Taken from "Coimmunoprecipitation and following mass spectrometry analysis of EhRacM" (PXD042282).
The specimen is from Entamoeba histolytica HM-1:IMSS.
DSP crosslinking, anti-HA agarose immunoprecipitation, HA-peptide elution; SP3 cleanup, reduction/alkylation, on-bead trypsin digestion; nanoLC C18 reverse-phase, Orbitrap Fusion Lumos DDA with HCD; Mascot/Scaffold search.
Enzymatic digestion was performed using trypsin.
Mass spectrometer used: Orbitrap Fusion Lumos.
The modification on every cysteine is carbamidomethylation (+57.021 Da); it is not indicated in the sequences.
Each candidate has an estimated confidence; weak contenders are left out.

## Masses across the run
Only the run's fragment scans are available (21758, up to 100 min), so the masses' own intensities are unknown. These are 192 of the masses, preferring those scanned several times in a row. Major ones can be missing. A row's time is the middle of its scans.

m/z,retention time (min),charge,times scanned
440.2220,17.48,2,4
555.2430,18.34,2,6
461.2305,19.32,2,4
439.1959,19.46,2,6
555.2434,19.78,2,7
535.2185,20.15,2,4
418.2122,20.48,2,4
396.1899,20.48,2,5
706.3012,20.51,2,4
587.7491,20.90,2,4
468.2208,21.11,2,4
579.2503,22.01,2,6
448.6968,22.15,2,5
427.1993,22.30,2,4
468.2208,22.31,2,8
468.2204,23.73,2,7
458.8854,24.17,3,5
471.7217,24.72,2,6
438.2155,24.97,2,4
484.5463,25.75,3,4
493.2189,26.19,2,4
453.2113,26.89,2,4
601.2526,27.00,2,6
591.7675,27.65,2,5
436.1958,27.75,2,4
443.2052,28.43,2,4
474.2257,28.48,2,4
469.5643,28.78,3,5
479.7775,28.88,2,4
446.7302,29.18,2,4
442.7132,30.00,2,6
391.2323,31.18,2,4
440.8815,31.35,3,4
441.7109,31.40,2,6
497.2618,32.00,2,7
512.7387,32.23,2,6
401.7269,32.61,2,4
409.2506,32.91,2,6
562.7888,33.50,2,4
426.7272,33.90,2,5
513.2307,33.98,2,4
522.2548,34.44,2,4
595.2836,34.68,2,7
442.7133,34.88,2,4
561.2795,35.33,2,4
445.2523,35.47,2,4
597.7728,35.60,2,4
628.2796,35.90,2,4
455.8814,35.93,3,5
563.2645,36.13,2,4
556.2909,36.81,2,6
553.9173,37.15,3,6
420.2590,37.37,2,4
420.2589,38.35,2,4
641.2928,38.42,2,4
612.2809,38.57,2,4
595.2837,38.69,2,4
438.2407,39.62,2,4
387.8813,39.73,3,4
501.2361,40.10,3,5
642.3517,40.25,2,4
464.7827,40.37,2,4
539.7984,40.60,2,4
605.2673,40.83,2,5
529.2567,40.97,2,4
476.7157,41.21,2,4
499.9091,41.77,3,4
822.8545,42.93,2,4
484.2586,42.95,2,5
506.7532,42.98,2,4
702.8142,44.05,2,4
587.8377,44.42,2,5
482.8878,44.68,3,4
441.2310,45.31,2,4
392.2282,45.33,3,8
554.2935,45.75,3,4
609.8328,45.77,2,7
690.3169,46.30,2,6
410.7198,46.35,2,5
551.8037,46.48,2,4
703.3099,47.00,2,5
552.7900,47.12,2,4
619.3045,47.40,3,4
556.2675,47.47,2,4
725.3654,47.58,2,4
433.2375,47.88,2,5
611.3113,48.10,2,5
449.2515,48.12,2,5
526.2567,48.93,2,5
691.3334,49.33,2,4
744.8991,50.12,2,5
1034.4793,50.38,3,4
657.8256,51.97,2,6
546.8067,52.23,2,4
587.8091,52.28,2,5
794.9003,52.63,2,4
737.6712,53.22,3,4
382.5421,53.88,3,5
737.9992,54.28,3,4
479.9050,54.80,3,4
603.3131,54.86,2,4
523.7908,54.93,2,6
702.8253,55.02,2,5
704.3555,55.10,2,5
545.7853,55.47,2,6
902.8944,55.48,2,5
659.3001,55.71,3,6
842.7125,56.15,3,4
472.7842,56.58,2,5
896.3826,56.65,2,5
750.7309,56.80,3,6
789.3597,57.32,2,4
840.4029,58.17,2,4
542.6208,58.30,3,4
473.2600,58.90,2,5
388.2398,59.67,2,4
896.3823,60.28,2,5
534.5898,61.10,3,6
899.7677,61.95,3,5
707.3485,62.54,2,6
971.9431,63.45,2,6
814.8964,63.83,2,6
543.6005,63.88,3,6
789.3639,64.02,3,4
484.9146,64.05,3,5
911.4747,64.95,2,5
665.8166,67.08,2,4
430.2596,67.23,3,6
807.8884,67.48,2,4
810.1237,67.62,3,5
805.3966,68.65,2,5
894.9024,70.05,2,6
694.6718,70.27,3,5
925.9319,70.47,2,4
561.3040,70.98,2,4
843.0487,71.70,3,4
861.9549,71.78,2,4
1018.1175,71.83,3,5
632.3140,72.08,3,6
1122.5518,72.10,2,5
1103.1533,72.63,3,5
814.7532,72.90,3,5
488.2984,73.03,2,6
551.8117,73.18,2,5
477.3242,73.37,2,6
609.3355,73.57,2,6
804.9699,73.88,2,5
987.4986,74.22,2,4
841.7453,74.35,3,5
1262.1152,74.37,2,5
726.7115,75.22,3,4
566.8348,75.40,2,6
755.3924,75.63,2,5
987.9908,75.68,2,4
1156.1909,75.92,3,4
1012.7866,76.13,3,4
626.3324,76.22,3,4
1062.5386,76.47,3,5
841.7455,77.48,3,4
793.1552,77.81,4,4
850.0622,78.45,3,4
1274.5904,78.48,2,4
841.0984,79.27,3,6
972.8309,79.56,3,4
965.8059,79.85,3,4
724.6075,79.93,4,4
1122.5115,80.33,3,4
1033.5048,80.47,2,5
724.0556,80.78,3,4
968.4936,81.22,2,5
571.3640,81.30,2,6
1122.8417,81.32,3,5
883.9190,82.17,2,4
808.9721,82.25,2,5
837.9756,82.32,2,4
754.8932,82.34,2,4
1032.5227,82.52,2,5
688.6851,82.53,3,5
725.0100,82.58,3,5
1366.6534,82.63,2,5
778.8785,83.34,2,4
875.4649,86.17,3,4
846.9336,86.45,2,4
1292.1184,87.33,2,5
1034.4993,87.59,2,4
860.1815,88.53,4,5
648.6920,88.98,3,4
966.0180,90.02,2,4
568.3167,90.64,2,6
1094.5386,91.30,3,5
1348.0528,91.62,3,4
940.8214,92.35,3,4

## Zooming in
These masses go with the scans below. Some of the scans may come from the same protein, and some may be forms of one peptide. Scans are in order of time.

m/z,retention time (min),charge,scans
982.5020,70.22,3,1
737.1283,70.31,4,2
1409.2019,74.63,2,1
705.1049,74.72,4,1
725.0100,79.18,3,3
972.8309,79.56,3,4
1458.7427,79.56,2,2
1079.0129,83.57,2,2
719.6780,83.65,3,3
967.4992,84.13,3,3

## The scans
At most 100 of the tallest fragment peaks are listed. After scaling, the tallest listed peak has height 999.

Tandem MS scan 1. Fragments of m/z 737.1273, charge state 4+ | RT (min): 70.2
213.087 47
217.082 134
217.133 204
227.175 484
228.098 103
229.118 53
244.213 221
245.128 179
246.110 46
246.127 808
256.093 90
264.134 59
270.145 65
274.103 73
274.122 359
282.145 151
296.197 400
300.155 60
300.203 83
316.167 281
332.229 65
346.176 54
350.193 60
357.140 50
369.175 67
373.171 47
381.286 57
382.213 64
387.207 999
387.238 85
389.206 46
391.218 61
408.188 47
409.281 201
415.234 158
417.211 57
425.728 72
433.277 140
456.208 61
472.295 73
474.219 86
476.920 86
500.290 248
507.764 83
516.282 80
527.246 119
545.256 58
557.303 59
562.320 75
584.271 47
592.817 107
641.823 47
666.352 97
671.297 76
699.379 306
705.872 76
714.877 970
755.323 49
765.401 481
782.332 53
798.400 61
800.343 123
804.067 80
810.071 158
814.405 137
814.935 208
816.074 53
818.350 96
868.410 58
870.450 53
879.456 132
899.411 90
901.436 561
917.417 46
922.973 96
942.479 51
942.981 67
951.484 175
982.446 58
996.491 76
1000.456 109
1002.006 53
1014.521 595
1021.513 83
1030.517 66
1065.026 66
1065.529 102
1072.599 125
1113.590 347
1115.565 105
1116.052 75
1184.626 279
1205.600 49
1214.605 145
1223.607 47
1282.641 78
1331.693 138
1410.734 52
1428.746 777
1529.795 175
Peptide: LICIPTTSGTGSEVTPFAVISDHETGKK
Probability: 0.99
Peak assignments:
332.23  y3
433.28  y4
562.32  y5
699.38  y6
350.19  y6^2
814.41  y7
901.44  y8
1014.52  y9
507.76  y9^2
1113.59  y10
557.30  y10^2
1184.63  y11
592.82  y11^2
1331.69  y12
666.35  y12^2
1428.75  y13
714.88  y13^2
476.92  y13^3
1529.80  y14
765.40  y14^2
814.94  y15^2
879.46  y16^2
922.97  y17^2
951.48  y18^2
1002.01  y19^2
1030.52  y20^2
1223.61  y24^2
816.07  y24^3
227.18  b2
387.21  b3
500.29  b4
1410.73  y13-H2O
705.87  y13-H2O^2
870.45  y16-H2O^2
942.48  y18-H2O^2
1021.51  y20-H2O^2
1065.03  y21-H2O^2
1065.53  y21-NH3^2
1116.05  y22-NH3^2
1214.61  y24-H2O^2
472.30  a4
217.08  internal SE
217.13  internal PF-CO
228.10  internal TSG-H2O
229.12  internal EV
245.13  internal PF
246.11  internal TSG
246.13  internal IC-CO
256.09  internal GSE-H2O
274.10  internal GSE
274.12  internal IC
282.15  internal PTT-H2O
300.16  internal PTT
316.17  internal PFA
346.18  internal TPF
373.17  internal GSEV
415.23  internal PFAV
417.21  internal TPFA
545.26  internal PTTSGT
942.98  y18-H2O^2 13C

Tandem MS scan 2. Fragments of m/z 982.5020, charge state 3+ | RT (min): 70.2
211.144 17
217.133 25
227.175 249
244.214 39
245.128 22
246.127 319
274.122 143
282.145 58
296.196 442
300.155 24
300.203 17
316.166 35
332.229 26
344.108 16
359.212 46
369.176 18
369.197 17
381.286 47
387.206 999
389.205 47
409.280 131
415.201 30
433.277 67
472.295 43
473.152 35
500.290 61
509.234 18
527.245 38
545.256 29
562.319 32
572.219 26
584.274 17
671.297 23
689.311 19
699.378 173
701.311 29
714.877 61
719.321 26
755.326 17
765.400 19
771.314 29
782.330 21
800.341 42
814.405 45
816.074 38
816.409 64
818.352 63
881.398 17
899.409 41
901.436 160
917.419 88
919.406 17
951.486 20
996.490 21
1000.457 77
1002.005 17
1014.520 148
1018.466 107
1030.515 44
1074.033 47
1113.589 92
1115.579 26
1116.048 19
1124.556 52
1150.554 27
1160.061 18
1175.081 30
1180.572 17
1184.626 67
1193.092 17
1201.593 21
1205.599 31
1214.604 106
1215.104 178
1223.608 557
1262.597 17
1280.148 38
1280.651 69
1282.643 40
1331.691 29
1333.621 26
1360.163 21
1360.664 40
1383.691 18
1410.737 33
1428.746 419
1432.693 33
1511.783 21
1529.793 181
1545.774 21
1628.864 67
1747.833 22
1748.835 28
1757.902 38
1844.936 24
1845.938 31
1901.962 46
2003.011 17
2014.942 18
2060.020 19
The same neutral mass as scan 1, at another charge and at about the same time. The peaks in common include scan 1's y13, y13^2, y14, y14^2, y18^2, y19^2, y20^2 and y24^2.
Peptide: LICIPTTSGTGSEVTPFAVISDHETGKK
Probability: 0.99
Peak assignments:
332.23  y3
433.28  y4
562.32  y5
699.38  y6
814.41  y7
901.44  y8
1014.52  y9
1113.59  y10
1184.63  y11
1331.69  y12
1428.75  y13
714.88  y13^2
1529.79  y14
765.40  y14^2
1628.86  y15
1757.90  y16
1844.94  y17
1901.96  y18
951.49  y18^2
2003.01  y19
1002.01  y19^2
2060.02  y20
1030.52  y20^2
1074.03  y21^2
1124.56  y22^2
1175.08  y23^2
1223.61  y24^2
1280.15  y25^2
1360.16  y26^2
227.18  b2
387.21  b3
500.29  b4
1410.74  y13-H2O
1511.78  y14-H2O
1116.05  y22-NH3^2
1214.60  y24-H2O^2
1215.10  y24-NH3^2
369.20  b3-H2O
359.21  a3
472.30  a4
211.14  internal IP
217.13  internal PF-CO
245.13  internal PF
246.13  internal IC-CO
274.12  internal IC
282.15  internal PTT-H2O
300.16  internal PTT
316.17  internal PFA
545.26  internal PTTSGT
1280.65  y25^2 13C
1360.66  y26^2 13C
1845.94  y17 13C

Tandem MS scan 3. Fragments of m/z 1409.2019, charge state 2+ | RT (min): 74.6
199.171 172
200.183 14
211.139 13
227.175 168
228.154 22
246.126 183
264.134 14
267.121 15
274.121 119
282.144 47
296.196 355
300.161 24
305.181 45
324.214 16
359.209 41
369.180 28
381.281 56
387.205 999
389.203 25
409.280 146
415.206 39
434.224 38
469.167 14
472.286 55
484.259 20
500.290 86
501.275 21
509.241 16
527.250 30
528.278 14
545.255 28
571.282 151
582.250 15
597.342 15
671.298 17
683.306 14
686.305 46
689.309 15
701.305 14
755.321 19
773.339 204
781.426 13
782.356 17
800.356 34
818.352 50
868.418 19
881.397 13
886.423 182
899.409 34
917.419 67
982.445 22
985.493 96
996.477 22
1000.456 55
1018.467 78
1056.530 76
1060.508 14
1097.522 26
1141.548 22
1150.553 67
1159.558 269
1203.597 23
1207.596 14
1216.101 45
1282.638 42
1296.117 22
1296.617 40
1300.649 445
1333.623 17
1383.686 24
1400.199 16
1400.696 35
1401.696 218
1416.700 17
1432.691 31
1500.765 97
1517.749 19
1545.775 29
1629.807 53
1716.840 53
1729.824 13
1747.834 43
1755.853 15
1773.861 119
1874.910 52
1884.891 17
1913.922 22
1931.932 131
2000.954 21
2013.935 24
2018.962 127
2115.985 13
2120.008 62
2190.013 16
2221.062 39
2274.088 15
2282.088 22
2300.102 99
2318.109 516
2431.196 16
Against scan 1, the neutral mass is about 128.09 Da lighter. Recurring here: that scan's b2, b3 and b4. Shifted by that mass: scan 1's y4 to 305.18 (y3 here), y5 to 434.22 (y4 here), y6 to 571.28 (y5 here), y7 to 686.31 (y6 here), y8 to 773.34 (y7 here).
Peptide: LICIPTTSGTGSEVTPFAVISDHETGK
Probability: 0.99
Peak assignments:
305.18  y3
434.22  y4
571.28  y5
686.31  y6
773.34  y7
886.42  y8
985.49  y9
1056.53  y10
1203.60  y11
1300.65  y12
1401.70  y13
1500.77  y14
1629.81  y15
1716.84  y16
1773.86  y17
1874.91  y18
1931.93  y19
2018.96  y20
2120.01  y21
1060.51  y21^2
2221.06  y22
2318.11  y23
1159.56  y23^2
2431.20  y24
1216.10  y24^2
1296.12  y25^2
227.18  b2
387.21  b3
500.29  b4
597.34  b5
1416.70  b14
1517.75  b15
868.42  y8-H2O
1282.64  y12-H2O
1383.69  y13-H2O
1755.85  y17-H2O
1913.92  y19-H2O
2000.95  y20-H2O
2300.10  y23-H2O
1150.55  y23-H2O^2
1207.60  y24-NH3^2
781.43  b7-H2O
359.21  a3
1400.20  prec-H2O^2
1400.70  prec-NH3^2
246.13  internal IC-CO
274.12  internal IC
469.17  internal SDHE
484.26  internal ICIP
545.26  internal PTTSGT
1296.62  y25^2 13C

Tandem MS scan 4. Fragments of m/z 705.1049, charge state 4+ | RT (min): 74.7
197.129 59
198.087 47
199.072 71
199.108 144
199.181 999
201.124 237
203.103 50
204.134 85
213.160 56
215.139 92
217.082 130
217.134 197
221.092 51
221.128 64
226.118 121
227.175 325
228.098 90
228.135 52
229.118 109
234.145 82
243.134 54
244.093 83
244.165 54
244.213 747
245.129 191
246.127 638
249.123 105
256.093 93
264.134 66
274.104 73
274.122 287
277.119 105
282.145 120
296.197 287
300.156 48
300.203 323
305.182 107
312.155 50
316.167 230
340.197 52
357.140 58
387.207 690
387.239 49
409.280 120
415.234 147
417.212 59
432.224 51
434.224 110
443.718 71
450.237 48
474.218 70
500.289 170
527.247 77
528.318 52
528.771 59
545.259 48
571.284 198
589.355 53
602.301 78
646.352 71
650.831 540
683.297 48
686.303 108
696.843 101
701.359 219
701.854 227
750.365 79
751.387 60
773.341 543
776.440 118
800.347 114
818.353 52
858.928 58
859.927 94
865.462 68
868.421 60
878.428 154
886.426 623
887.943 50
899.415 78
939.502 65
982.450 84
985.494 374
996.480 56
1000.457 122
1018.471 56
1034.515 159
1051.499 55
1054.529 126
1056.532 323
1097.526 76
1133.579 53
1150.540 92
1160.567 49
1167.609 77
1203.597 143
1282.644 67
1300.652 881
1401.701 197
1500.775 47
Same neutral mass as scan 3, in a different charge state and at about the same time. Recurring here: scan 3's y7, y8, y9, y10, y11, y12, y13 and y14.
Peptide: LICIPTTSGTGSEVTPFAVISDHETGK
Probability: 0.99
Peak assignments:
204.13  y2
305.18  y3
434.22  y4
571.28  y5
773.34  y7
886.43  y8
443.72  y8^2
985.49  y9
1056.53  y10
528.77  y10^2
1203.60  y11
602.30  y11^2
1300.65  y12
650.83  y12^2
1401.70  y13
701.36  y13^2
1500.78  y14
858.93  y16^2
227.18  b2
387.21  b3
500.29  b4
868.42  y8-H2O
1282.64  y12-H2O
878.43  y17-H2O^2
1051.50  y21-H2O^2
199.18  a2
199.07  internal SE-H2O
199.11  internal PT
201.12  internal VT
203.10  internal TT
213.16  internal VI
217.08  internal SE
217.13  internal PF-CO
229.12  internal EV
245.13  internal PF
246.13  internal IC-CO
256.09  internal GSE-H2O
274.10  internal GSE
274.12  internal IC
282.15  internal PTT-H2O
300.16  internal PTT
316.17  internal PFA
415.23  internal PFAV
417.21  internal TPFA
528.32  internal PFAVI
545.26  internal PTTSGT

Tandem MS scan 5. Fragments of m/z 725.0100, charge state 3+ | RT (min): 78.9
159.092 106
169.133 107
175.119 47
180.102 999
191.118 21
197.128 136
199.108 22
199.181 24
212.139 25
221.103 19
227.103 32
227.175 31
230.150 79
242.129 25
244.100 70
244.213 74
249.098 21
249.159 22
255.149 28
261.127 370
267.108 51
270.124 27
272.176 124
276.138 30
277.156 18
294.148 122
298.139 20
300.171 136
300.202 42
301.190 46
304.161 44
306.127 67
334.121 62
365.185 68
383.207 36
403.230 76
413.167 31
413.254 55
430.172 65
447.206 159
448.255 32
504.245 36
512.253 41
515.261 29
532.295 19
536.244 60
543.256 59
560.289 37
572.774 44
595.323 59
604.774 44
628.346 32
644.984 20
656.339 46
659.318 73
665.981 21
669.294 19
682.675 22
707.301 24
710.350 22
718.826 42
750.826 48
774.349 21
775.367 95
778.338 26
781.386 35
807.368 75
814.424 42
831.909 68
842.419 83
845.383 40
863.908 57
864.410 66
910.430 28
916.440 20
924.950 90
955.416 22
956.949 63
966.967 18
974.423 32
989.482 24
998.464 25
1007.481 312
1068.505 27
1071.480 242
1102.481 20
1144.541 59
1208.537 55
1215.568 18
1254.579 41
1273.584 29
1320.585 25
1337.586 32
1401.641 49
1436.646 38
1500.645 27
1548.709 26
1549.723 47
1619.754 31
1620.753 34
Peptide: IM[Oxidation]WLLYEHPEADFFAM[Oxidation]K
Probability: 0.99
Peak assignments:
294.15  y2
365.19  y3
512.25  y4
659.32  y5
774.35  y6
845.38  y7
974.42  y8
1071.48  y9
536.24  y9^2
1208.54  y10
604.77  y10^2
1337.59  y11
669.29  y11^2
1500.65  y12
750.83  y12^2
807.37  y13^2
863.91  y14^2
956.95  y15^2
261.13  b2
447.21  b3
560.29  b4
230.15  y2-CH4SO
276.14  y2-H2O
448.26  y4-CH4SO
595.32  y5-CH4SO
710.35  y6-CH4SO
781.39  y7-CH4SO
910.43  y8-CH4SO
1007.48  y9-CH4SO
504.25  y9-CH4SO^2
1144.54  y10-CH4SO
572.77  y10-CH4SO^2
1273.58  y11-CH4SO
1436.65  y12-CH4SO
718.83  y12-CH4SO^2
1549.72  y13-CH4SO
775.37  y13-CH4SO^2
831.91  y14-CH4SO^2
924.95  y15-CH4SO^2
197.13  b2-CH4SO
383.21  b3-CH4SO
532.30  a4
298.14  internal PEA
413.17  internal PEAD
413.25  internal WLL
430.17  internal YEH
543.26  internal LYEH
707.30  internal PEADFF
159.09  imm. W
864.41  y14^2 13C

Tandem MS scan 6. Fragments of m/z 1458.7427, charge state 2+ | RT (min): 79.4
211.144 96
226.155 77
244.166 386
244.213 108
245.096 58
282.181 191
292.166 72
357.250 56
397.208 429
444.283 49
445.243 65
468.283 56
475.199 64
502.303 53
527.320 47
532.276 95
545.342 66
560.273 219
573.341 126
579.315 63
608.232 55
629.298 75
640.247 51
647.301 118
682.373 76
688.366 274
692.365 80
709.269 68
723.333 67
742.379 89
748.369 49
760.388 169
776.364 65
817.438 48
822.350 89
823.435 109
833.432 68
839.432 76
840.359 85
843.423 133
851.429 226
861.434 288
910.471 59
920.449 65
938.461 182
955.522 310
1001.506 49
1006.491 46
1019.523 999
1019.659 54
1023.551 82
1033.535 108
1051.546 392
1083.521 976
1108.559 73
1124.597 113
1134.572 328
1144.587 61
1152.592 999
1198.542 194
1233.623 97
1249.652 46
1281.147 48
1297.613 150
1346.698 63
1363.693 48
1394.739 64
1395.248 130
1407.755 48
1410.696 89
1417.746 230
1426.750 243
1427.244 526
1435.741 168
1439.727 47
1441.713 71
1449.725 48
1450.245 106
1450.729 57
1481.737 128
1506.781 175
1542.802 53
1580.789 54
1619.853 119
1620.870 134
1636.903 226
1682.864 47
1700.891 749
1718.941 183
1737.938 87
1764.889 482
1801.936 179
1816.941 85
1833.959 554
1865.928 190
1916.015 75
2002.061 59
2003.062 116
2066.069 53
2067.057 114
Peptide: KYPLADYSLTPSVAIVDPM[Oxidation]FTM[Oxidation]SLPK
Probability: 0.99
Peak assignments:
244.17  y2
357.25  y3
444.28  y4
692.37  y6
839.43  y7
1083.52  y9
1198.54  y10
1297.61  y11
1410.70  y12
1481.74  y13
1580.79  y14
1764.89  y16
1865.93  y17
2066.07  y19
1033.54  y19^2
292.17  b2
502.30  b4
573.34  b5
688.37  b6
851.43  b7
938.46  b8
1051.55  b9
1152.59  b10
1249.65  b11
1435.74  b13
1506.78  b14
1619.85  b15
1718.94  b16
1833.96  b17
226.16  y2-H2O
527.32  y5-CH4SO
1019.52  y9-CH4SO
1233.62  y11-CH4SO
1346.70  y12-CH4SO
1700.89  y16-CH4SO
1801.94  y17-CH4SO
2002.06  y19-CH4SO
920.45  b8-H2O
1134.57  b10-H2O
1417.75  b13-H2O
1816.94  b17-NH3
545.34  a5
823.44  a7
910.47  a8
1023.55  a9
1124.60  a10
1407.76  a13
1426.75  prec-CH4SO^2
1449.73  prec-H2O^2
1450.25  prec-NH3^2
211.14  internal PL
245.10  internal PM[Oxidation]
282.18  internal PLA
397.21  internal PLAD
445.24  internal YPLA
468.28  internal PSVAI
560.27  internal PLADY
640.25  internal PM[Oxidation]FTM[Oxidation]
647.30  internal PLADYS
1427.24  prec-CH4SO^2 13C
1620.87  b15 13C
2003.06  y19-CH4SO 13C
2067.06  y19 13C

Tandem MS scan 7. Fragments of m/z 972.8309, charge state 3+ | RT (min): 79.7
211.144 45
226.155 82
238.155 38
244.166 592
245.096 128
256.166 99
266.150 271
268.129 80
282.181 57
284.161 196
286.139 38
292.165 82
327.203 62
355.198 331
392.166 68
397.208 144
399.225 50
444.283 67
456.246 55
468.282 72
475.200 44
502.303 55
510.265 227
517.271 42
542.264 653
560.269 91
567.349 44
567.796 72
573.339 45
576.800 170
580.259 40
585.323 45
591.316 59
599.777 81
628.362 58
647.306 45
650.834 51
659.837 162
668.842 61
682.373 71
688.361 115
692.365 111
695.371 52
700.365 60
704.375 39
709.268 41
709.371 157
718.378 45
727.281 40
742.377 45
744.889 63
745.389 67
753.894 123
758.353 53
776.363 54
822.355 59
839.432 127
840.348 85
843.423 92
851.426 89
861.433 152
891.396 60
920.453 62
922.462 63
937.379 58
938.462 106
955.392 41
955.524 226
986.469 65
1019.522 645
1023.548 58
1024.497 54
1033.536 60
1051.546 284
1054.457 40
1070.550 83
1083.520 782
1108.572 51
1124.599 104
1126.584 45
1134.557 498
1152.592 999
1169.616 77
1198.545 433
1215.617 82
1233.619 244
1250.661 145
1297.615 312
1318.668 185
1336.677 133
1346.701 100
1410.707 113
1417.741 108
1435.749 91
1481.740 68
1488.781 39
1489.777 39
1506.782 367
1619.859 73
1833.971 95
Same neutral mass as scan 6, in a different charge state and at about the same time. The peaks in common include scan 6's y6, y7, y9, y10, y11, y12, y13 and y19^2.
Peptide: KYPLADYSLTPSVAIVDPM[Oxidation]FTM[Oxidation]SLPK
Probability: 0.99
Peak assignments:
244.17  y2
444.28  y4
591.32  y5
692.37  y6
839.43  y7
986.47  y8
1083.52  y9
542.26  y9^2
1198.55  y10
599.78  y10^2
1297.62  y11
1410.71  y12
1481.74  y13
1033.54  y19^2
843.42  y23^3
292.17  b2
502.30  b4
573.34  b5
688.36  b6
851.43  b7
938.46  b8
1051.55  b9
1152.59  b10
576.80  b10^2
1336.68  b12
668.84  b12^2
1435.75  b13
718.38  b13^2
1506.78  b14
753.89  b14^2
1619.86  b15
1833.97  b17
226.16  y2-H2O
628.36  y6-CH4SO
1019.52  y9-CH4SO
510.27  y9-CH4SO^2
1233.62  y11-CH4SO
1346.70  y12-CH4SO
920.45  b8-H2O
517.27  b9-H2O^2
567.80  b10-H2O^2
1318.67  b12-H2O
659.84  b12-H2O^2
1417.74  b13-H2O
709.37  b13-H2O^2
1488.78  b14-H2O
744.89  b14-H2O^2
745.39  b14-NH3^2
1023.55  a9
1124.60  a10
211.14  internal PL
245.10  internal PM[Oxidation]
266.15  internal PSV-H2O
268.13  internal TPS-H2O
282.18  internal PLA
284.16  internal PSV
286.14  internal TPS
355.20  internal PSVA
392.17  internal PM[Oxidation]F
397.21  internal PLAD
399.23  internal SLTP
468.28  internal PSVAI
560.27  internal PLADY
567.35  internal PSVAIV
647.31  internal PLADYS
727.28  internal PM[Oxidation]FTM[Oxidation]S
1489.78  b14-H2O 13C

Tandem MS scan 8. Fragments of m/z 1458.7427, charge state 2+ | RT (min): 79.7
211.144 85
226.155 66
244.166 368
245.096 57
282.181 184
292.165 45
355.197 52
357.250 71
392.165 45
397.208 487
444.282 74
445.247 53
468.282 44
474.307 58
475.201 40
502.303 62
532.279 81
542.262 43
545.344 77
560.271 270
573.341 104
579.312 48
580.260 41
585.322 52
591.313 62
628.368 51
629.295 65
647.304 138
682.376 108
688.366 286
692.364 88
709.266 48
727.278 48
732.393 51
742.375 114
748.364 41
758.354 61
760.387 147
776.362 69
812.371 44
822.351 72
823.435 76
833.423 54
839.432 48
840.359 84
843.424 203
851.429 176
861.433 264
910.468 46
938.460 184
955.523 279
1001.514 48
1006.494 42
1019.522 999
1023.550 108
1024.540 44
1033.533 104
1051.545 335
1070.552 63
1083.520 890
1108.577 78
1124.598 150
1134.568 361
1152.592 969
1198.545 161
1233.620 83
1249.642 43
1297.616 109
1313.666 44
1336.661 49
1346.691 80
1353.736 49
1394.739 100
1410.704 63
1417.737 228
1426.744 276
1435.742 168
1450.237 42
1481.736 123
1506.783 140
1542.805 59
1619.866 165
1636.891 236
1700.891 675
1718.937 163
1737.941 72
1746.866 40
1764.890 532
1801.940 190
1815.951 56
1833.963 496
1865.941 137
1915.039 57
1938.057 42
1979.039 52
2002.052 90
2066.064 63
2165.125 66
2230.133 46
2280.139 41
Same precursor as scan 6 and at about the same time. Recurring here: scan 6's y10, y11, y12, y13, y16, y17, y19 and y19^2.
Peptide: KYPLADYSLTPSVAIVDPM[Oxidation]FTM[Oxidation]SLPK
Probability: 0.99
Peak assignments:
244.17  y2
357.25  y3
444.28  y4
591.31  y5
692.36  y6
839.43  y7
1083.52  y9
1198.55  y10
1297.62  y11
1410.70  y12
1481.74  y13
1764.89  y16
1865.94  y17
2066.06  y19
1033.53  y19^2
292.17  b2
502.30  b4
573.34  b5
688.37  b6
851.43  b7
938.46  b8
1051.55  b9
1152.59  b10
1249.64  b11
1435.74  b13
1506.78  b14
1619.87  b15
1718.94  b16
1833.96  b17
226.16  y2-H2O
628.37  y6-CH4SO
1019.52  y9-CH4SO
1233.62  y11-CH4SO
1700.89  y16-CH4SO
1746.87  y16-H2O
1801.94  y17-CH4SO
2002.05  y19-CH4SO
2165.13  y20-CH4SO
2280.14  y21-CH4SO
833.42  b7-H2O
1417.74  b13-H2O
1815.95  b17-H2O
474.31  a4
545.34  a5
823.44  a7
910.47  a8
1023.55  a9
1124.60  a10
1426.74  prec-CH4SO^2
1450.24  prec-NH3^2
211.14  internal PL
245.10  internal PM[Oxidation]
282.18  internal PLA
355.20  internal PSVA
392.17  internal PM[Oxidation]F
397.21  internal PLAD
445.25  internal YPLA
468.28  internal PSVAI
560.27  internal PLADY
647.30  internal PLADYS
727.28  internal PM[Oxidation]FTM[Oxidation]S

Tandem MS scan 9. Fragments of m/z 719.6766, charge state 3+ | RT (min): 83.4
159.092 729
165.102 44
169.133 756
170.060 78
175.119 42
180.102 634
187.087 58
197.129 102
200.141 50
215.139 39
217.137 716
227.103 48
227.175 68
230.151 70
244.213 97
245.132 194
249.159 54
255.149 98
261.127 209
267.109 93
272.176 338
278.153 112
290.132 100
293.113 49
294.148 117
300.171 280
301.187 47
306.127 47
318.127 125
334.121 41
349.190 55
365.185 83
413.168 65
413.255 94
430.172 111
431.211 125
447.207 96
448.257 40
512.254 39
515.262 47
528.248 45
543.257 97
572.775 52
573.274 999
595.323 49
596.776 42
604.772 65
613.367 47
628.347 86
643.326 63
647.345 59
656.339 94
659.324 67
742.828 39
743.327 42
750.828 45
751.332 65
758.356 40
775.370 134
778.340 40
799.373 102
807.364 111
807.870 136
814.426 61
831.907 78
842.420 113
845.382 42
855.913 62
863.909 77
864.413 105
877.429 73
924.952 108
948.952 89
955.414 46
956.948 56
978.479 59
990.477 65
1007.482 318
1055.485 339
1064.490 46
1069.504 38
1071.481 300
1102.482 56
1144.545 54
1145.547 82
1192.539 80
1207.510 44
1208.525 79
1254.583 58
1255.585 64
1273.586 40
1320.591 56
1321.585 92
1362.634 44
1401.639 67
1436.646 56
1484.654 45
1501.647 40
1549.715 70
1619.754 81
Against scan 5, this peptide measures about 16.00 Da lighter. Recurring here: scan 5's b2 and b3. Moved by the same mass: scan 5's y2 to 278.15, y3 to 349.19, y5 to 643.33, y6 to 758.36, y9 to 1055.49.
Peptide: IM[Oxidation]WLLYEHPEADFFAMK
Probability: 0.98
Peak assignments:
278.15  y2
349.19  y3
643.33  y5
758.36  y6
1055.49  y9
528.25  y9^2
1192.54  y10
596.78  y10^2
1321.59  y11
1484.65  y12
742.83  y12^2
799.37  y13^2
855.91  y14^2
948.95  y15^2
261.13  b2
447.21  b3
197.13  b2-CH4SO
159.09  imm. W
743.33  y12^2 13C

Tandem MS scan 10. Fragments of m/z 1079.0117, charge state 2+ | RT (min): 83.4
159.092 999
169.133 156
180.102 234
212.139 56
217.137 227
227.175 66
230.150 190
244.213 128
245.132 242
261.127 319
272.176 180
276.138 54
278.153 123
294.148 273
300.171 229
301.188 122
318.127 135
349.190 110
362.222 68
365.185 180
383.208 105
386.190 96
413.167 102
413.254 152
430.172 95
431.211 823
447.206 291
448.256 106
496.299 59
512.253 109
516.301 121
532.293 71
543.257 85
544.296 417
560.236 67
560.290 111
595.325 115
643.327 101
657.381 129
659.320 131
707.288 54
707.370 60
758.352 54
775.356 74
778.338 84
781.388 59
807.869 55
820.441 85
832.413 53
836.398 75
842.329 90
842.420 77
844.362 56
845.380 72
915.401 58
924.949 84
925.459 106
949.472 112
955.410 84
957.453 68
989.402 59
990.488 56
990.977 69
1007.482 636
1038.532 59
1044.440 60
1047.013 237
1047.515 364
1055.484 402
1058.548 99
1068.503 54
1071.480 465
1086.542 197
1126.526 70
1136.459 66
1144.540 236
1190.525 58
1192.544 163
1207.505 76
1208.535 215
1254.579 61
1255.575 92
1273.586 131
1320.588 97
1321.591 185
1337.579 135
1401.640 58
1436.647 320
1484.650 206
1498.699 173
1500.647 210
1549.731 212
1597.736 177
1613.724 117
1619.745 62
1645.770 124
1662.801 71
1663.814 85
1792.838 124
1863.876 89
Against scan 5, the neutral mass is about 16.00 Da lighter. Shared peaks include that scan's y3, y4, y5, y7, y9, y10, y11 and y12. Moved by the same mass: scan 5's b2 to 245.13, b3 to 431.21, b4 to 544.30.
Peptide: IMWLLYEHPEADFFAM[Oxidation]K
Probability: 0.99
Peak assignments:
294.15  y2
365.19  y3
512.25  y4
659.32  y5
845.38  y7
1071.48  y9
1208.54  y10
1337.58  y11
1500.65  y12
1613.72  y13
245.13  b2
431.21  b3
544.30  b4
657.38  b5
820.44  b6
1086.54  b8
1498.70  b12
1645.77  b13
1792.84  b14
1863.88  b15
230.15  y2-CH4SO
276.14  y2-H2O
301.19  y3-CH4SO
448.26  y4-CH4SO
595.33  y5-CH4SO
781.39  y7-CH4SO
1007.48  y9-CH4SO
1144.54  y10-CH4SO
1190.53  y10-H2O
1273.59  y11-CH4SO
1436.65  y12-CH4SO
1549.73  y13-CH4SO
217.14  a2
516.30  a4
1058.55  a8
1047.01  prec-CH4SO^2
413.17  internal PEAD
413.25  internal WLL
430.17  internal YEH
543.26  internal LYEH
560.24  internal PEADF
159.09  imm. W
1047.52  prec-CH4SO^2 13C

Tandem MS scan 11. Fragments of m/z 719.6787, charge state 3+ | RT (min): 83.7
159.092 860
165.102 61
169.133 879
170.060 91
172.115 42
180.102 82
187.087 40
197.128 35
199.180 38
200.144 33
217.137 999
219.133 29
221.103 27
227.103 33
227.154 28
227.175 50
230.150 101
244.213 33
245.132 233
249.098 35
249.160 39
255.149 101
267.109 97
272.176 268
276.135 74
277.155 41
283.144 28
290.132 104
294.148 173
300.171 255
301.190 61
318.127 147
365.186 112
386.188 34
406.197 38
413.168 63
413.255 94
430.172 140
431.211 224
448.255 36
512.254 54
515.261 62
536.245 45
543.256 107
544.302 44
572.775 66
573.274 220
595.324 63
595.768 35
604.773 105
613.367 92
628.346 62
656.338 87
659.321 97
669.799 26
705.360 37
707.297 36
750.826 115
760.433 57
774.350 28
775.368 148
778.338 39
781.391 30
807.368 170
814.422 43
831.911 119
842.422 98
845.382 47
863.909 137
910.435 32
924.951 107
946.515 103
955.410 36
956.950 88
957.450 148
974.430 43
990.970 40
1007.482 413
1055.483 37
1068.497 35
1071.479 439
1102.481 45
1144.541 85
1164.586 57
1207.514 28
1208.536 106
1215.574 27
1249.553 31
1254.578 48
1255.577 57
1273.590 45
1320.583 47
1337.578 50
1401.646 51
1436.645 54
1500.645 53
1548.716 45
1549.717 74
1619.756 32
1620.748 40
Same neutral mass as scan 10, at another charge and at about the same time. The peaks in common include that scan's y3, y4, y5, y7, y9, y10, y11 and y12.
Peptide: IMWLLYEHPEADFFAM[Oxidation]K
Probability: 0.99
Peak assignments:
294.15  y2
365.19  y3
512.25  y4
659.32  y5
774.35  y6
845.38  y7
974.43  y8
1071.48  y9
536.25  y9^2
1208.54  y10
604.77  y10^2
1337.58  y11
1500.65  y12
750.83  y12^2
807.37  y13^2
863.91  y14^2
956.95  y15^2
245.13  b2
431.21  b3
230.15  y2-CH4SO
276.14  y2-H2O
448.26  y4-CH4SO
595.32  y5-CH4SO
781.39  y7-CH4SO
910.44  y8-CH4SO
1007.48  y9-CH4SO
1144.54  y10-CH4SO
572.78  y10-CH4SO^2
595.77  y10-H2O^2
1273.59  y11-CH4SO
1436.65  y12-CH4SO
775.37  y13-CH4SO^2
831.91  y14-CH4SO^2
924.95  y15-CH4SO^2
217.14  a2
199.18  internal LL-CO
227.10  internal PE
227.18  internal LL
249.10  internal EH-H2O
249.16  internal LY-CO
267.11  internal EH
272.18  internal WL-CO
277.16  internal LY
290.13  internal MW-CO
300.17  internal WL
318.13  internal MW
406.20  internal LYE
413.17  internal PEAD
413.26  internal WLL
430.17  internal YEH
543.26  internal LYEH
159.09  imm. W
957.45  y15^2 13C

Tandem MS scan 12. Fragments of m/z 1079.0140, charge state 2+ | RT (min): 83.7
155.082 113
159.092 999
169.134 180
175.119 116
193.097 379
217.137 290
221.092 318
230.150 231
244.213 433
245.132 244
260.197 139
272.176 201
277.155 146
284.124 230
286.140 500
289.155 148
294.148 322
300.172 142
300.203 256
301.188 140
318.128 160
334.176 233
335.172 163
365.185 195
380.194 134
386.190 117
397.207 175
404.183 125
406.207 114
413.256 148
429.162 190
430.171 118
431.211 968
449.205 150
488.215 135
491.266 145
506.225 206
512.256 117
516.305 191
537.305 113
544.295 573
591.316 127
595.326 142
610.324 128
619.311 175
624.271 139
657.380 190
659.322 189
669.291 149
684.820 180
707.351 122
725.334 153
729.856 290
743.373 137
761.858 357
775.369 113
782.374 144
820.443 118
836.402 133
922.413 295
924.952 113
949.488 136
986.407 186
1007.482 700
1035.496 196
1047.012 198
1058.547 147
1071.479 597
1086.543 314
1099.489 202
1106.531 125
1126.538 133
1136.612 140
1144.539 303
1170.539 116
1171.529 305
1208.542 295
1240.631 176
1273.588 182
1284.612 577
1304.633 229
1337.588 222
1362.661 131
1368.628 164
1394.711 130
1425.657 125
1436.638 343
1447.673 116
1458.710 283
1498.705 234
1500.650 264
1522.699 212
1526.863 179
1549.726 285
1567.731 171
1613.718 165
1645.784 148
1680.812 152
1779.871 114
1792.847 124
Same neutral mass as scan 11, in a different charge state and at about the same time. The peaks in common include scan 11's y2, y3, y4, y5, y9, y10, y11 and y12.
Peptide: IMWLLYEHPEADFFAM[Oxidation]K
Probability: 0.99
Peak assignments:
294.15  y2
365.19  y3
512.26  y4
659.32  y5
1071.48  y9
1208.54  y10
1337.59  y11
669.29  y11^2
1500.65  y12
1613.72  y13
245.13  b2
431.21  b3
544.30  b4
657.38  b5
820.44  b6
949.49  b7
1086.54  b8
1498.71  b12
1645.78  b13
1792.85  b14
230.15  y2-CH4SO
301.19  y3-CH4SO
595.33  y5-CH4SO
1007.48  y9-CH4SO
1144.54  y10-CH4SO
1273.59  y11-CH4SO
1549.73  y13-CH4SO
217.14  a2
516.31  a4
1058.55  a8
1047.01  prec-CH4SO^2
413.26  internal WLL
430.17  internal YEH
159.09  imm. W

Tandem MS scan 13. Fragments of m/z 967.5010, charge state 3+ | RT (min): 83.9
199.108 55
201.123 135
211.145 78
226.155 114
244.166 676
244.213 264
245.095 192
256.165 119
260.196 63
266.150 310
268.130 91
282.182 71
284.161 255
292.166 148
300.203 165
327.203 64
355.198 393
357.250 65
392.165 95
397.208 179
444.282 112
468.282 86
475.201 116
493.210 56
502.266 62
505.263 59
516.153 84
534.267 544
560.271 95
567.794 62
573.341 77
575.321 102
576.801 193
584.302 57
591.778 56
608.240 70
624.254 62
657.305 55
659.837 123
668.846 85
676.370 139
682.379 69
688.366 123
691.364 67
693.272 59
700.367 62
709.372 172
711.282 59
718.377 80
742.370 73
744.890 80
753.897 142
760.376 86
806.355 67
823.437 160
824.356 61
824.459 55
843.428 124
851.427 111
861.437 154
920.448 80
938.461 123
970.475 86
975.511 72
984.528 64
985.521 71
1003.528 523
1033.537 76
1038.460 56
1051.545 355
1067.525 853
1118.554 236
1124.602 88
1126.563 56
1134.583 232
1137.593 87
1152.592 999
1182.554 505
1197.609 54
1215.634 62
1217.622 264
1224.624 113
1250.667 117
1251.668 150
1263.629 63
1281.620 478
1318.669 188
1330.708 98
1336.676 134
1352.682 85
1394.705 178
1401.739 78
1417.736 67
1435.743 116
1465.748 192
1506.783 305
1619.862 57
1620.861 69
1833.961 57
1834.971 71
Compared with scan 6, this peptide measures about 15.99 Da lighter. The peaks in common include scan 6's b10, b13, b14, b15, b17, y2, y3 and y4. Moved by the same mass: scan 6's y6 to 676.37, y7 to 823.44, y9 to 1067.53, y10 to 1182.55, y11 to 1281.62.
Peptide: KYPLADYSLTPSVAIVDPM[Oxidation]FTMSLPK
Probability: 0.99
Peak assignments:
244.17  y2
357.25  y3
444.28  y4
575.32  y5
676.37  y6
823.44  y7
970.48  y8
1067.53  y9
534.27  y9^2
1182.55  y10
591.78  y10^2
1281.62  y11
1394.71  y12
1465.75  y13
292.17  b2
573.34  b5
688.37  b6
851.43  b7
938.46  b8
1051.55  b9
1152.59  b10
576.80  b10^2
1336.68  b12
668.85  b12^2
1435.74  b13
718.38  b13^2
1506.78  b14
753.90  b14^2
1619.86  b15
1833.96  b17
226.16  y2-H2O
1003.53  y9-CH4SO
502.27  y9-CH4SO^2
1118.55  y10-CH4SO
1217.62  y11-CH4SO
1330.71  y12-CH4SO
1401.74  y13-CH4SO
920.45  b8-H2O
1033.54  b9-H2O
1134.58  b10-H2O
567.79  b10-H2O^2
1318.67  b12-H2O
659.84  b12-H2O^2
1417.74  b13-H2O
709.37  b13-H2O^2
744.89  b14-H2O^2
1124.60  a10
199.11  internal TP
201.12  internal SL
211.15  internal PL
245.10  internal PM[Oxidation]
266.15  internal PSV-H2O
282.18  internal PLA
284.16  internal PSV
355.20  internal PSVA
392.17  internal PM[Oxidation]F
397.21  internal PLAD
468.28  internal PSVAI
493.21  internal PM[Oxidation]FT
560.27  internal PLADY
624.25  internal PM[Oxidation]FTM
711.28  internal PM[Oxidation]FTMS
1620.86  b15 13C
1834.97  b17 13C
Looks chimeric with: DLQNLQSWFISVDKDK (2+, m/z 968.49): y4 505.26, b5 584.30, y6 691.36, y9 1137.59, y10 1224.62, y11 1352.68

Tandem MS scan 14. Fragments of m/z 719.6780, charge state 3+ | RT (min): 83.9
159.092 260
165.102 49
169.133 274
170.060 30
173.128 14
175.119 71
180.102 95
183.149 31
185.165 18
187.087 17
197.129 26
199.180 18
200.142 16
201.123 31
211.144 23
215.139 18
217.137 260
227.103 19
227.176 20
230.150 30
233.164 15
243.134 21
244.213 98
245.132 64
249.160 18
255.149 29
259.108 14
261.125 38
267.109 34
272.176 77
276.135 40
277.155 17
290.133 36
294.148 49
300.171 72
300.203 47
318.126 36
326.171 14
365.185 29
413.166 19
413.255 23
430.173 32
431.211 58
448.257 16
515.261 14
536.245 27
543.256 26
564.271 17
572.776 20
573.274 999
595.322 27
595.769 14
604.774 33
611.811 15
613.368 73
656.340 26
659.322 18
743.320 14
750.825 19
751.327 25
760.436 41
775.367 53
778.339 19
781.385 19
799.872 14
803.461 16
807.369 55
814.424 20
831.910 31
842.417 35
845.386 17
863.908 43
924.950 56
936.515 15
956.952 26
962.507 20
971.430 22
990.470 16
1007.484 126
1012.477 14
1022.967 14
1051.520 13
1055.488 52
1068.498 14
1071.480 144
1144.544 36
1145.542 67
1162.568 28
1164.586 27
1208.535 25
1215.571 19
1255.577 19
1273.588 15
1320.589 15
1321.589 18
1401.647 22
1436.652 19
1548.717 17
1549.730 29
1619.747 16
The same neutral mass as scan 12, at another charge and at about the same time. The peaks in common include scan 12's b2, b3, y2, y3, y5, y9 and y10.
Peptide: IMWLLYEHPEADFFAM[Oxidation]K
Probability: 0.99
Peak assignments:
294.15  y2
365.19  y3
659.32  y5
845.39  y7
1071.48  y9
536.25  y9^2
1208.54  y10
604.77  y10^2
750.83  y12^2
807.37  y13^2
863.91  y14^2
956.95  y15^2
245.13  b2
431.21  b3
230.15  y2-CH4SO
448.26  y4-CH4SO
595.32  y5-CH4SO
781.39  y7-CH4SO
1007.48  y9-CH4SO
1144.54  y10-CH4SO
572.78  y10-CH4SO^2
595.77  y10-H2O^2
1273.59  y11-CH4SO
1436.65  y12-CH4SO
1549.73  y13-CH4SO
775.37  y13-CH4SO^2
831.91  y14-CH4SO^2
924.95  y15-CH4SO^2
217.14  a2
413.17  internal PEAD
413.26  internal WLL
430.17  internal YEH
543.26  internal LYEH
159.09  imm. W
751.33  y12^2 13C

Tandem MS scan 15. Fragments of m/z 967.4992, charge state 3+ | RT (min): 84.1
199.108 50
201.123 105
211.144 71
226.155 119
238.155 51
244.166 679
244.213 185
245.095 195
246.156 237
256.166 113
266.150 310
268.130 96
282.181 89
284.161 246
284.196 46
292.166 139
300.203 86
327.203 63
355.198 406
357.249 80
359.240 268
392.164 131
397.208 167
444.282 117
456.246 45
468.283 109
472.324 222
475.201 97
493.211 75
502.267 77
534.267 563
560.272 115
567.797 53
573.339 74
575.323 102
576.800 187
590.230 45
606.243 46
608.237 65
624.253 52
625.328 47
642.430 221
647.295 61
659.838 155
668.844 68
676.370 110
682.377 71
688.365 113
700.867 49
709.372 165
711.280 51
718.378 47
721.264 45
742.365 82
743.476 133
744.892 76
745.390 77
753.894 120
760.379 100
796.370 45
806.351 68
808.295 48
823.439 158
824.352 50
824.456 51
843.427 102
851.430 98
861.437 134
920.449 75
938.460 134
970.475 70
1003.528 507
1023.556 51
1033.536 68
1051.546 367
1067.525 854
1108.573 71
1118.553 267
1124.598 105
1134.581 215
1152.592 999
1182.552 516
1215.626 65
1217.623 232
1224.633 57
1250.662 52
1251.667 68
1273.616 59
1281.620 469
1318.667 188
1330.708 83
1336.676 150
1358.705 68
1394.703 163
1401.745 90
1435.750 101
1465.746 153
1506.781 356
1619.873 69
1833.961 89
The same precursor as scan 13 and at about the same time. The peaks in common include scan 13's y7, y8, y9, y9^2, y10, y11, y12 and y13.
Peptide: KYPLADYSLTPSVAIVDPM[Oxidation]FTMSLPK
Probability: 0.99
Peak assignments:
244.17  y2
357.25  y3
444.28  y4
575.32  y5
676.37  y6
823.44  y7
970.48  y8
1067.53  y9
534.27  y9^2
1182.55  y10
1281.62  y11
1394.70  y12
1465.75  y13
292.17  b2
573.34  b5
688.37  b6
851.43  b7
938.46  b8
1051.55  b9
1152.59  b10
576.80  b10^2
625.33  b11^2
1336.68  b12
668.84  b12^2
1435.75  b13
718.38  b13^2
1506.78  b14
753.89  b14^2
1619.87  b15
1833.96  b17
226.16  y2-H2O
1003.53  y9-CH4SO
502.27  y9-CH4SO^2
1118.55  y10-CH4SO
1217.62  y11-CH4SO
1330.71  y12-CH4SO
1401.75  y13-CH4SO
920.45  b8-H2O
1033.54  b9-H2O
1134.58  b10-H2O
567.80  b10-H2O^2
1318.67  b12-H2O
659.84  b12-H2O^2
709.37  b13-H2O^2
744.89  b14-H2O^2
1023.56  a9
1124.60  a10
199.11  internal TP
201.12  internal SL
211.14  internal PL
245.10  internal PM[Oxidation]
266.15  internal PSV-H2O
282.18  internal PLA
284.16  internal PSV
284.20  internal VAI
355.20  internal PSVA
392.16  internal PM[Oxidation]F
397.21  internal PLAD
468.28  internal PSVAI
493.21  internal PM[Oxidation]FT
560.27  internal PLADY
624.25  internal PM[Oxidation]FTM
711.28  internal PM[Oxidation]FTMS
745.39  b14-H2O^2 13C

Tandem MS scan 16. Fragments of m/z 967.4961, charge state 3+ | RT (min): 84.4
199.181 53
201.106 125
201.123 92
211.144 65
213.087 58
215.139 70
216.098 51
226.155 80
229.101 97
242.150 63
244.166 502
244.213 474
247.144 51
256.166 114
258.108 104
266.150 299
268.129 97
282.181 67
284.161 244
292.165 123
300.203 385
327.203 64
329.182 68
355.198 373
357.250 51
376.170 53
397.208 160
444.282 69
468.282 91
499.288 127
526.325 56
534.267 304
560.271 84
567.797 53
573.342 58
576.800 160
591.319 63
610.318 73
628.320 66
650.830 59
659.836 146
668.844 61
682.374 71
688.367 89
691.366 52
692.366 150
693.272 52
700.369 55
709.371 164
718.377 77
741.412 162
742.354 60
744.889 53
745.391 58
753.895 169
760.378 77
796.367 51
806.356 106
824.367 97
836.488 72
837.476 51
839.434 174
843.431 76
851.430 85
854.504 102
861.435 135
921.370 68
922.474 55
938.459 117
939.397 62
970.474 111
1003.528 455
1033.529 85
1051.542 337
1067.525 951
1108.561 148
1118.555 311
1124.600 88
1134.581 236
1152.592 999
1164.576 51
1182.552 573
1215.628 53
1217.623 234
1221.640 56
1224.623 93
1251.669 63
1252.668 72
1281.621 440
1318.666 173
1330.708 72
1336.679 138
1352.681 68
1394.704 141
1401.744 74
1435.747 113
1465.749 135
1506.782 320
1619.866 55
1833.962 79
The same precursor as scan 15 and at about the same time. A modification may sit on another residue here, which would move the fragments between the two sites. Shared peaks include scan 15's y4, y8, y9, y9^2, y10, y11, y12 and y13.
Peptide: KYPLADYSLTPSVAIVDPMFTM[Oxidation]SLPK
Probability: 0.99
Peak assignments:
244.17  y2
357.25  y3
444.28  y4
591.32  y5
692.37  y6
839.43  y7
970.47  y8
1067.53  y9
534.27  y9^2
1182.55  y10
1281.62  y11
1394.70  y12
1465.75  y13
1164.58  y21^2
292.17  b2
573.34  b5
688.37  b6
851.43  b7
938.46  b8
1051.54  b9
1152.59  b10
576.80  b10^2
1336.68  b12
668.84  b12^2
1435.75  b13
718.38  b13^2
1506.78  b14
753.90  b14^2
1619.87  b15
1833.96  b17
226.16  y2-H2O
1003.53  y9-CH4SO
1118.56  y10-CH4SO
1217.62  y11-CH4SO
1330.71  y12-CH4SO
1401.74  y13-CH4SO
1033.53  b9-H2O
1134.58  b10-H2O
567.80  b10-H2O^2
1318.67  b12-H2O
659.84  b12-H2O^2
709.37  b13-H2O^2
744.89  b14-H2O^2
1124.60  a10
201.11  internal PM-CO
201.12  internal SL
211.14  internal PL
213.09  internal DP
215.14  internal LT
229.10  internal PM
266.15  internal PSV-H2O
282.18  internal PLA
284.16  internal PSV
355.20  internal PSVA
376.17  internal PMF
397.21  internal PLAD
468.28  internal PSVAI
560.27  internal PLADY
745.39  b14-H2O^2 13C

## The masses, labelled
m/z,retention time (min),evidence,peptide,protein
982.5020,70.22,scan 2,LICIPTTSGTGSEVTPFAVISDHETGKK,ADH2
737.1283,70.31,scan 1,LICIPTTSGTGSEVTPFAVISDHETGKK,ADH2
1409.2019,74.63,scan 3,LICIPTTSGTGSEVTPFAVISDHETGK,ADH2
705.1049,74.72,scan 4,LICIPTTSGTGSEVTPFAVISDHETGK,ADH2
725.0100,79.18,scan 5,IM[Oxidation]WLLYEHPEADFFAM[Oxidation]K,ADH2
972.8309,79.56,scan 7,KYPLADYSLTPSVAIVDPM[Oxidation]FTM[Oxidation]SLPK,ADH2
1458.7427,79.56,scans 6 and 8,KYPLADYSLTPSVAIVDPM[Oxidation]FTM[Oxidation]SLPK,ADH2
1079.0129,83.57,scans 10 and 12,IMWLLYEHPEADFFAM[Oxidation]K,ADH2
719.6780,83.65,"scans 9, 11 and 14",IMWLLYEHPEADFFAM[Oxidation]K,ADH2
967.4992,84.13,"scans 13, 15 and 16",KYPLADYSLTPSVAIVDPMFTM[Oxidation]SLPK,ADH2

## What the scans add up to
- Scans 1, 2, 3, 4, 5, 6, 7, 8, 9, 10, 11, 12, 13, 14, 15 and 16: 4 peptides of Aldehyde-alcohol dehydrogenase 2 (ADH2, Q24803). These scans cover residues 564-580 and 602-654 of its 870 residues.